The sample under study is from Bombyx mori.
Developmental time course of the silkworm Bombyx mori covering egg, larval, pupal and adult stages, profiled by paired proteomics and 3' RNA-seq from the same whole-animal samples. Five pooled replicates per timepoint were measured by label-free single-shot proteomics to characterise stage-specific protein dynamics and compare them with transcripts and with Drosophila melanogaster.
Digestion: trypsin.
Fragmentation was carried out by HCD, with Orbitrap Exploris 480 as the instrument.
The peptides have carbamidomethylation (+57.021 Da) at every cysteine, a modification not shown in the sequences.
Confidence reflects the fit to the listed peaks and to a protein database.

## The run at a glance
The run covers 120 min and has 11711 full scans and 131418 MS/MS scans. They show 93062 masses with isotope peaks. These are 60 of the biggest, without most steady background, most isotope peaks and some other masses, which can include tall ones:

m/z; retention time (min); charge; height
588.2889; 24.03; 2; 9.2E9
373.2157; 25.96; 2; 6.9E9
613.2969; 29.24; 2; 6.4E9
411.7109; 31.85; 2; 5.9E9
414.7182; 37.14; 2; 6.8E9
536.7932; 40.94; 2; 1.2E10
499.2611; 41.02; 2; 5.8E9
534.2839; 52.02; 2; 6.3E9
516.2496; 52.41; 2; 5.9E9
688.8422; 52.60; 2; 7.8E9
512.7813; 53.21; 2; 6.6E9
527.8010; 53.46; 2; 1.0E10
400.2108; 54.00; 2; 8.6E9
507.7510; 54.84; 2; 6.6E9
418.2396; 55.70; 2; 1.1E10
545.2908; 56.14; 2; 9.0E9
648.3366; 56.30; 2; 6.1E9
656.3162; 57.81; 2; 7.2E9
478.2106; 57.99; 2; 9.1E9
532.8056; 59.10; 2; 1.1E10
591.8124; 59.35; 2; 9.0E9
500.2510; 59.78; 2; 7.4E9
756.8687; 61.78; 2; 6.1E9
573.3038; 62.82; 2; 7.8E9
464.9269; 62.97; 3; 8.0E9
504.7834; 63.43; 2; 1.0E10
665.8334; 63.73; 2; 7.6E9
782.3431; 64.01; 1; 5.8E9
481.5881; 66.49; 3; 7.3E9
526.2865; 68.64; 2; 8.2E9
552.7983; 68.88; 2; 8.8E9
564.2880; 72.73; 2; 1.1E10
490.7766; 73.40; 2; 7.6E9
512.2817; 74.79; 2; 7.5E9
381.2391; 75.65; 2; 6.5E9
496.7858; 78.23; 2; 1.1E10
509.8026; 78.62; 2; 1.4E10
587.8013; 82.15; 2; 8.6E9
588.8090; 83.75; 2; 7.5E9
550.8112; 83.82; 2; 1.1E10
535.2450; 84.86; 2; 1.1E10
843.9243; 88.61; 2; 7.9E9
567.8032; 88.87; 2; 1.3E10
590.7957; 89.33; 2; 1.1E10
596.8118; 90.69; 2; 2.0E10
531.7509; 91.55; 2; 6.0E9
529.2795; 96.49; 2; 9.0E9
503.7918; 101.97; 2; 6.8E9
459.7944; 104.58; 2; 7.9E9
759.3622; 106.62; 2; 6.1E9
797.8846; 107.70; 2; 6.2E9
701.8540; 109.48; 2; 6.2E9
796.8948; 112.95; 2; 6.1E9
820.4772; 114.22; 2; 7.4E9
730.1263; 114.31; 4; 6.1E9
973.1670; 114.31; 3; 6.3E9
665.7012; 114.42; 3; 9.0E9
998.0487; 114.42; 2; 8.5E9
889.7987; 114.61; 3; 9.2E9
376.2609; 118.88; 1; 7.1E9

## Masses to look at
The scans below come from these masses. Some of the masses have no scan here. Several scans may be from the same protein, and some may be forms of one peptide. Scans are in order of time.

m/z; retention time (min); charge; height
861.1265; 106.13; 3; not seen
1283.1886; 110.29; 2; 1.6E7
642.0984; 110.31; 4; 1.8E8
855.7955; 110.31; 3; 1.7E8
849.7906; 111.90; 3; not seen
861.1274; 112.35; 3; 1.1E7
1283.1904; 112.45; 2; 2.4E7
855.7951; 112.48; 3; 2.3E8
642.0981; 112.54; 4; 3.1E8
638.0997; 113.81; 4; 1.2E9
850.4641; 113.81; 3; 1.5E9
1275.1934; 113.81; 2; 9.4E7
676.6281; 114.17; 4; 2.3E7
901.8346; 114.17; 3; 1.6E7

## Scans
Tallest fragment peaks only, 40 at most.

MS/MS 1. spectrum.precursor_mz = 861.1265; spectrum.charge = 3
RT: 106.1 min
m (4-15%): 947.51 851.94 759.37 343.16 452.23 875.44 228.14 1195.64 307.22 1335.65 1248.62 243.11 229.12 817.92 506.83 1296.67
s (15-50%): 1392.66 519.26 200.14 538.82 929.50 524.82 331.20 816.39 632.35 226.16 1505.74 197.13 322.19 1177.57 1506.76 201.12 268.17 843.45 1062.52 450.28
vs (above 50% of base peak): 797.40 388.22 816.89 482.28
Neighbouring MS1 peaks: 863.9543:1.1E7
Proposed peptides:
- KPVALLM(ox)HGLLGSADDW(ox)LLMGPSK (0.85)
- KPVALLM(ox)HGLLGSADDWLLM(ox)GPSK (0.10)
Positional isomers that this scan does not fully resolve.
Identified fragments, assuming the first: 331.20 is y3, 388.22 is y4, 519.26 is y5, 632.35 is y6, 947.51 is y8, 1177.57 is y10, 1392.66 is y13, 1505.74 is y14, 226.16 is b2, 482.28 is b9++, 538.82 is b10++, 929.50 is y8-H2O, 307.22 is b3-H2O, 197.13 is int. PV, 268.17 is int. PVA

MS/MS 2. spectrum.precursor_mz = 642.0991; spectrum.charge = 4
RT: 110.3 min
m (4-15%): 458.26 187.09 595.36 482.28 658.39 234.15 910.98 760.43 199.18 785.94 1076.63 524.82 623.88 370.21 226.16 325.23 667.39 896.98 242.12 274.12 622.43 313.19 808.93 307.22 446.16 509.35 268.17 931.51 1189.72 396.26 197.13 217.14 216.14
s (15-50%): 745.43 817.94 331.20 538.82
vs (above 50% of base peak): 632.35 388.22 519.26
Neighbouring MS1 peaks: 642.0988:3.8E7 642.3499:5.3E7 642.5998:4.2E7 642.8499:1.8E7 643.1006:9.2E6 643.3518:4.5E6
Relative to scan 1, this peptide measures about 15.99 Da lighter. Shared peaks include that scan's b2, b9++, b10++, y3, y4, y5 and y6. Moved by the same mass: scan 1's y8 to 931.51.
Proposed peptides:
- KPVALLM(ox)HGLLGSADDWLLMGPSK (0.99)
Identified fragments: 234.15 is y2, 331.20 is y3, 388.22 is y4, 519.26 is y5, 632.35 is y6, 745.43 is y7, 931.51 is y8, 226.16 is b2, 325.23 is b3, 396.26 is b4, 509.35 is b5, 622.43 is b6, 482.28 is b9++, 1076.63 is b10, 538.82 is b10++, 1189.72 is b11, 595.36 is b11++, 623.88 is b12++, 667.39 is b13++, 760.43 is b15++, 817.94 is b16++, 910.98 is b17++, 216.14 is y2-H2O, 313.19 is y3-H2O, 370.21 is y4-H2O, 307.22 is b3-H2O, 658.39 is b13-H2O++, 808.93 is b16-H2O++, 197.13 is int. PV, 242.12 is int. GPS, 268.17 is int. PVA

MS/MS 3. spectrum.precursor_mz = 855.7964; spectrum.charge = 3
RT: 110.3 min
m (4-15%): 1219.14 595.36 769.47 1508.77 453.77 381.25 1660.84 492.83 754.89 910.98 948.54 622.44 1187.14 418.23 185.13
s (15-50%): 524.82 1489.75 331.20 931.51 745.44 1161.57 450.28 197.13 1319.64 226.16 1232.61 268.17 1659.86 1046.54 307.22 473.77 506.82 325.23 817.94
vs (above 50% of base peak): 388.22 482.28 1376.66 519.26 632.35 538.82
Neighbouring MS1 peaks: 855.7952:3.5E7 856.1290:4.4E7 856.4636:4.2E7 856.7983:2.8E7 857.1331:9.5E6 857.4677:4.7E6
Same neutral mass as scan 2, at another charge and at about the same time. The peaks in common include that scan's b11++, b16++, b17++, y3, y4, y5, y6 and y8.
Proposed peptides:
- KPVALLM(ox)HGLLGSADDWLLMGPSK (0.99)
Identified fragments: 331.20 is y3, 388.22 is y4, 519.26 is y5, 632.35 is y6, 931.51 is y8, 1046.54 is y9, 1161.57 is y10, 1232.61 is y11, 1319.64 is y12, 1376.66 is y13, 1489.75 is y14, 1659.86 is y16, 1219.14 is y23++, 226.16 is b2, 325.23 is b3, 622.44 is b6, 769.47 is b7, 453.77 is b8++, 482.28 is b9++, 538.82 is b10++, 595.36 is b11++, 817.94 is b16++, 910.98 is b17++, 1187.14 is y23-CH4SO++, 307.22 is b3-H2O, 473.77 is b9-NH3++, 185.13 is int. AL, 197.13 is int. PV, 268.17 is int. PVA, 381.25 is int. PVAL

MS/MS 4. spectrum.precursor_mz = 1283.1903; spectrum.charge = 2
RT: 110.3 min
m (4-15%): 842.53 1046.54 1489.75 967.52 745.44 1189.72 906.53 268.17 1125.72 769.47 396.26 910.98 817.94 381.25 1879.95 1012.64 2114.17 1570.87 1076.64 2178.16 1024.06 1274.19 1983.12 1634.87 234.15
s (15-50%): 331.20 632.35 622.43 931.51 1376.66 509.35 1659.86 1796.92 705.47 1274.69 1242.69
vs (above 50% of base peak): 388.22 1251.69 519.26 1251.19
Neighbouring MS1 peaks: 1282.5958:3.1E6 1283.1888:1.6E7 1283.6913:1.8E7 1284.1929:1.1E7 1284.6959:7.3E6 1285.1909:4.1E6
The same neutral mass as scan 2, in a different charge state and at about the same time. Shared peaks include scan 2's b16++, b17++, y2, y3, y4, y5, y6 and y8.
Proposed peptides:
- KPVALLM(ox)HGLLGSADDWLLMGPSK (0.99)
Identified fragments: 234.15 is y2, 331.20 is y3, 388.22 is y4, 519.26 is y5, 632.35 is y6, 931.51 is y8, 1046.54 is y9, 1376.66 is y13, 1489.75 is y14, 1659.86 is y16, 1796.92 is y17, 396.26 is b4, 509.35 is b5, 622.43 is b6, 769.47 is b7, 906.53 is b8, 1076.64 is b10, 1189.72 is b11, 1634.87 is b16, 817.94 is b16++, 910.98 is b17++, 967.52 is b18++, 1024.06 is b19++, 2178.16 is b20, 1879.95 is y18-CH4SO, 705.47 is b7-CH4SO, 842.53 is b8-CH4SO, 1012.64 is b10-CH4SO, 1125.72 is b11-CH4SO, 1570.87 is b16-CH4SO, 1983.12 is b19-CH4SO, 2114.17 is b20-CH4SO, 1251.19 is p-CH4SO++, 1274.19 is p-H2O++, 1274.69 is p-NH3++, 268.17 is int. PVA, 381.25 is int. PVAL, 1251.69 is p-CH4SO++ isotope

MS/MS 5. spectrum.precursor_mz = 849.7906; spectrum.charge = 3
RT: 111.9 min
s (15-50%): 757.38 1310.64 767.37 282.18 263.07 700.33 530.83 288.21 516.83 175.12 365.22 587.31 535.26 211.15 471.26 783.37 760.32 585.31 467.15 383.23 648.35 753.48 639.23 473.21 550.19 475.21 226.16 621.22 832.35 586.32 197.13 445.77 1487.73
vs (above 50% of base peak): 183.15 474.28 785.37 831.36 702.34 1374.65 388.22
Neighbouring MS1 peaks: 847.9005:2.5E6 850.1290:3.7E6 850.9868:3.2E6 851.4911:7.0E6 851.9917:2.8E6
Proposed peptides:
- KPVALLMHGLLGSADD(-h2o)WLLM(ox)GPSK (0.15)
- KPVALLMHGLLGSAD(-h2o)DWLLM(ox)GPSK (0.15)
- KPVALLMHGLLGS(-h2o)ADDWLLM(ox)GPSK (0.10)
- another sequence or form (0.60)
Positional isomers that this scan does not fully resolve.
Identified fragments, assuming the first: 388.22 is y4, 535.26 is y5, 648.35 is y6, 1374.65 is y13, 1487.73 is y14, 226.16 is b2, 753.48 is b7, 445.77 is b8++, 474.28 is b9++, 530.83 is b10++, 471.26 is y5-CH4SO, 1310.64 is y13-CH4SO

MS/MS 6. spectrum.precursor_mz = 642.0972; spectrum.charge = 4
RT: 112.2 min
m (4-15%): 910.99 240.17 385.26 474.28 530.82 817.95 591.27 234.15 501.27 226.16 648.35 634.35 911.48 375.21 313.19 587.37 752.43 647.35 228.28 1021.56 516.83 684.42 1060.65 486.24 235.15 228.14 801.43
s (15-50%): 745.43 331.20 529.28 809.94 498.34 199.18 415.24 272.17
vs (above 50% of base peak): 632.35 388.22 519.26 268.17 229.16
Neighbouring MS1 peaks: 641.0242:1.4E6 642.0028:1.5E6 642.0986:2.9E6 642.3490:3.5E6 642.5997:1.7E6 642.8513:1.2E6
Same neutral mass as scan 4, in a different charge state, but 2 min later. A modification may sit on another residue here, which would move the fragments between the two sites. Shared peaks include that scan's b17++, y2, y3, y4, y5 and y6.
Proposed peptides:
- KPVALLMHGLLGSADDW(ox)LLMGPSK (0.98)
Identified fragments: 234.15 is y2, 331.20 is y3, 388.22 is y4, 519.26 is y5, 632.35 is y6, 745.43 is y7, 226.16 is b2, 474.28 is b9++, 1060.65 is b10, 530.82 is b10++, 587.37 is b11++, 752.43 is b15++, 809.94 is b16++, 910.99 is b17++, 313.19 is y3-H2O, 801.43 is b16-NH3++, 268.17 is int. PVA, 415.24 is int. LLMG

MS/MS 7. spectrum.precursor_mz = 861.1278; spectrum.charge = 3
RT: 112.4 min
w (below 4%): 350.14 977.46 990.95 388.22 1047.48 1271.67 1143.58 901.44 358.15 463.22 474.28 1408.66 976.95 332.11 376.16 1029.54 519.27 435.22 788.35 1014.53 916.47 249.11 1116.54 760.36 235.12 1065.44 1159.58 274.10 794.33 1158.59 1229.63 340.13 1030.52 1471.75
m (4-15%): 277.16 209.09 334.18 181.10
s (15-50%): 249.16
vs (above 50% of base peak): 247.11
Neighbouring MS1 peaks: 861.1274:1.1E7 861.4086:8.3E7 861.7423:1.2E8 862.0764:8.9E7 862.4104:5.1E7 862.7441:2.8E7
Proposed peptides:
- KPVALLMHGLLGSADDW(diox)LLMGPSK (0.25)
- KPVALLMHGLLGSADDWLLM(diox)GPSK (0.05)
- another sequence or form (0.70)
Positional isomers that this scan does not fully resolve.
Identified fragments, assuming the first: 388.22 is y4, 519.27 is y5, 1408.66 is y13, 474.28 is b9++

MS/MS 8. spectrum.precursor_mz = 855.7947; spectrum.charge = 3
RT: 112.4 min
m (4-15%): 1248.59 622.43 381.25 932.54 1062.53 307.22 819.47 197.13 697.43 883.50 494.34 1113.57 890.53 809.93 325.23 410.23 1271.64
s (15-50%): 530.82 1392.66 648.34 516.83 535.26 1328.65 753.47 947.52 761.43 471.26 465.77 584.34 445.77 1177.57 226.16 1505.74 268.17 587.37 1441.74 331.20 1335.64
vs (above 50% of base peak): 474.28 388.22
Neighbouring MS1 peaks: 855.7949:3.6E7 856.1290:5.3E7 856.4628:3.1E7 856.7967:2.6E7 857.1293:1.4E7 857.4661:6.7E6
The same neutral mass as scan 6, in a different charge state and at about the same time. A modification may sit on another residue here, which would move the fragments between the two sites. The peaks in common include that scan's b2, b9++, b10++, b11++, b16++, y3 and y4.
Proposed peptides:
- KPVALLMHGLLGSADDWLLM(ox)GPSK (0.99)
Identified fragments: 331.20 is y3, 388.22 is y4, 535.26 is y5, 648.34 is y6, 761.43 is y7, 947.52 is y8, 1062.53 is y9, 1177.57 is y10, 1248.59 is y11, 1335.64 is y12, 1392.66 is y13, 1505.74 is y14, 226.16 is b2, 325.23 is b3, 622.43 is b6, 753.47 is b7, 890.53 is b8, 445.77 is b8++, 474.28 is b9++, 530.82 is b10++, 587.37 is b11++, 809.93 is b16++, 471.26 is y5-CH4SO, 584.34 is y6-CH4SO, 697.43 is y7-CH4SO, 883.50 is y8-CH4SO, 1113.57 is y10-CH4SO, 1271.64 is y12-CH4SO, 1328.65 is y13-CH4SO, 1441.74 is y14-CH4SO, 307.22 is b3-H2O, 465.77 is b9-NH3++, 197.13 is int. PV, 268.17 is int. PVA, 381.25 is int. PVAL, 494.34 is int. PVALL

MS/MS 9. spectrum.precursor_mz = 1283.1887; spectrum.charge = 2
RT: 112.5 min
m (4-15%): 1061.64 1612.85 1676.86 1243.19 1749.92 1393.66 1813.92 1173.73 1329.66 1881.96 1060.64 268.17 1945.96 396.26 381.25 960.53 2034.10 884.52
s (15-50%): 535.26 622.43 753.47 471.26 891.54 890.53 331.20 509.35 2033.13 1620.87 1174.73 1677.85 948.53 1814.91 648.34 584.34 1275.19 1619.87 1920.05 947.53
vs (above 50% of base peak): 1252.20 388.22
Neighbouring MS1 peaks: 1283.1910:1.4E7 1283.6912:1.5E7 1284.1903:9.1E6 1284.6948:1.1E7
Same neutral mass as scan 8, at another charge and at about the same time. Shared peaks include that scan's b6, b7, b8, y3, y4, y5 and y6.
Proposed peptides:
- KPVALLMHGLLGSADDWLLM(ox)GPSK (0.90)
Identified fragments: 331.20 is y3, 388.22 is y4, 535.26 is y5, 648.34 is y6, 396.26 is b4, 509.35 is b5, 622.43 is b6, 753.47 is b7, 890.53 is b8, 1060.64 is b10, 1173.73 is b11, 471.26 is y5-CH4SO, 584.34 is y6-CH4SO, 268.17 is int. PVA, 381.25 is int. PVAL, 891.54 is b8 isotope

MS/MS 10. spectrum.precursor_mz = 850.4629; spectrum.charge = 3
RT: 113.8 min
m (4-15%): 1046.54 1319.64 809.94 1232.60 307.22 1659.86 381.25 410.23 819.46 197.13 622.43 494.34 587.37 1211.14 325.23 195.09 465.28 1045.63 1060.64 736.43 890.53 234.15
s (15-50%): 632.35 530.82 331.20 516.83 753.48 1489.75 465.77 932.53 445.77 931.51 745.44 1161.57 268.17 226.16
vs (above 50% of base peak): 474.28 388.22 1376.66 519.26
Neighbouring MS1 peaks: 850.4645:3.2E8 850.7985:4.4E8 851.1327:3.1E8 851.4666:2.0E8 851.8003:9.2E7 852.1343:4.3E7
Compared with scan 6, the neutral mass is about 15.99 Da lighter. Shared peaks include scan 6's b10++, b11++, b16++, y2, y3, y4, y5 and y6.
Proposed peptides:
- KPVALLMHGLLGSADDWLLMGPSK (0.99)
Identified fragments: 234.15 is y2, 331.20 is y3, 388.22 is y4, 519.26 is y5, 632.35 is y6, 931.51 is y8, 1046.54 is y9, 1161.57 is y10, 1232.60 is y11, 1319.64 is y12, 1376.66 is y13, 1489.75 is y14, 1659.86 is y16, 1211.14 is y23++, 226.16 is b2, 325.23 is b3, 622.43 is b6, 753.48 is b7, 890.53 is b8, 445.77 is b8++, 474.28 is b9++, 1060.64 is b10, 530.82 is b10++, 587.37 is b11++, 809.94 is b16++, 307.22 is b3-H2O, 465.28 is b9-H2O++, 465.77 is b9-NH3++, 195.09 is int. HG, 197.13 is int. PV, 268.17 is int. PVA, 381.25 is int. PVAL, 494.34 is int. PVALL

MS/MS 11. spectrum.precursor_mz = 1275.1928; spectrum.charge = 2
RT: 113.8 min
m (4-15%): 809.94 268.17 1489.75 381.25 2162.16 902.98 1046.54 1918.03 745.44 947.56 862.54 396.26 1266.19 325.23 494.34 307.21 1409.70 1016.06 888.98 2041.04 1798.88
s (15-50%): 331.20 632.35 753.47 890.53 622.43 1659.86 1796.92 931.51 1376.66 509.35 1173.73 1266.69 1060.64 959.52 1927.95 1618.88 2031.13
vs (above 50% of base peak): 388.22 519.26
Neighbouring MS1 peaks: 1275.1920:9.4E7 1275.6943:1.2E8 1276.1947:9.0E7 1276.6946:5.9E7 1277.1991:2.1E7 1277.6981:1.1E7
Same neutral mass as scan 10, in a different charge state and at about the same time. Recurring here: scan 10's y4, y5, y6, y8, y9, y13, y14 and y16.
Proposed peptides:
- KPVALLMHGLLGSADDWLLMGPSK (0.99)
Identified fragments: 331.20 is y3, 388.22 is y4, 519.26 is y5, 632.35 is y6, 931.51 is y8, 1046.54 is y9, 1376.66 is y13, 1489.75 is y14, 1659.86 is y16, 1796.92 is y17, 1927.95 is y18, 2041.04 is y19, 325.23 is b3, 396.26 is b4, 509.35 is b5, 622.43 is b6, 753.47 is b7, 890.53 is b8, 947.56 is b9, 1060.64 is b10, 1173.73 is b11, 1618.88 is b16, 809.94 is b16++, 902.98 is b17++, 1918.03 is b18, 959.52 is b18++, 2031.13 is b19, 1016.06 is b19++, 2162.16 is b20, 307.21 is b3-H2O, 862.54 is a8, 1266.19 is p-H2O++, 1266.69 is p-NH3++, 268.17 is int. PVA, 381.25 is int. PVAL, 494.34 is int. PVALL

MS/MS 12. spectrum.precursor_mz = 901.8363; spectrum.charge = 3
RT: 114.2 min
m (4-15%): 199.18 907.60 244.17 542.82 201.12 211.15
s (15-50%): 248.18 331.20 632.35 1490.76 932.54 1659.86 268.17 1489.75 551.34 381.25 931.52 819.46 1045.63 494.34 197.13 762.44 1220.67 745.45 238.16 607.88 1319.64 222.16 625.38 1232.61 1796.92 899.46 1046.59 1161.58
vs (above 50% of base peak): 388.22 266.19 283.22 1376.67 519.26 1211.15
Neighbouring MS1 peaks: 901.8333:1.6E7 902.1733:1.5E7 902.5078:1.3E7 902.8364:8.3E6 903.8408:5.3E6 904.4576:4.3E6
Against scan 11, the neutral mass is about 154.12 Da heavier. Shared peaks include that scan's y4, y5, y6, y8, y13, y14, y16 and y17.
Proposed peptides:
- (+26)-KKPVALLMHGLLGSADDWLLMGPSK (0.90)
Identified fragments: 331.20 is y3, 388.22 is y4, 519.26 is y5, 632.35 is y6, 931.52 is y8, 1161.58 is y10, 1232.61 is y11, 1319.64 is y12, 1376.67 is y13, 1489.75 is y14, 1659.86 is y16, 1796.92 is y17, 1211.15 is y23++, 283.22 is b2, 551.34 is b10++, 607.88 is b11++, 266.19 is b2-NH3, 542.82 is b10-NH3++, 197.13 is int. PV, 268.17 is int. PVA, 381.25 is int. PVAL, 494.34 is int. PVALL, 625.38 is int. PVALLM, 1490.76 is y14 isotope

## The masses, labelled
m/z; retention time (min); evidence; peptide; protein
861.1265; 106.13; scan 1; KPVALLM(ox)HGLLGSADDW(ox)LLMGPSK (site uncertain); Egg-specific protein (Q17219)
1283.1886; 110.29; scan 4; KPVALLM(ox)HGLLGSADDWLLMGPSK; Egg-specific protein (Q17219)
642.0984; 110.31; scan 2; KPVALLM(ox)HGLLGSADDWLLMGPSK; Egg-specific protein (Q17219)
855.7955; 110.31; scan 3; KPVALLM(ox)HGLLGSADDWLLMGPSK; Egg-specific protein (Q17219)
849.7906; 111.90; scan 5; KPVALLMHGLLGSADD(-h2o)WLLM(ox)GPSK (only a guess); Egg-specific protein (Q17219), if the peptide is right
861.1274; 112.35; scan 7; KPVALLMHGLLGSADDW(diox)LLMGPSK (only a guess); Egg-specific protein (Q17219), if the peptide is right
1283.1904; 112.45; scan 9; KPVALLMHGLLGSADDWLLM(ox)GPSK; Egg-specific protein (Q17219)
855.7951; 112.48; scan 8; KPVALLMHGLLGSADDWLLM(ox)GPSK; Egg-specific protein (Q17219)
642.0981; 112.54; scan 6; KPVALLMHGLLGSADDW(ox)LLMGPSK; Egg-specific protein (Q17219)
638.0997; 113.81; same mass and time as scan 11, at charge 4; KPVALLMHGLLGSADDWLLMGPSK; Egg-specific protein (Q17219)
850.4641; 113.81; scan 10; KPVALLMHGLLGSADDWLLMGPSK; Egg-specific protein (Q17219)
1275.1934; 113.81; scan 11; KPVALLMHGLLGSADDWLLMGPSK; Egg-specific protein (Q17219)
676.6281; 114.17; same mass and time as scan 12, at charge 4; (+26)-KKPVALLMHGLLGSADDWLLMGPSK; Egg-specific protein (Q17219)
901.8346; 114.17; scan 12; (+26)-KKPVALLMHGLLGSADDWLLMGPSK; Egg-specific protein (Q17219)

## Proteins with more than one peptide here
- Scans 1, 2, 3, 4, 6, 8, 9, 10, 11 and 12: 2 peptides of Egg-specific protein (693022, Q17219). These scans cover residues 232-256 of its 559 residues. Scans 5 and 7 may belong here too.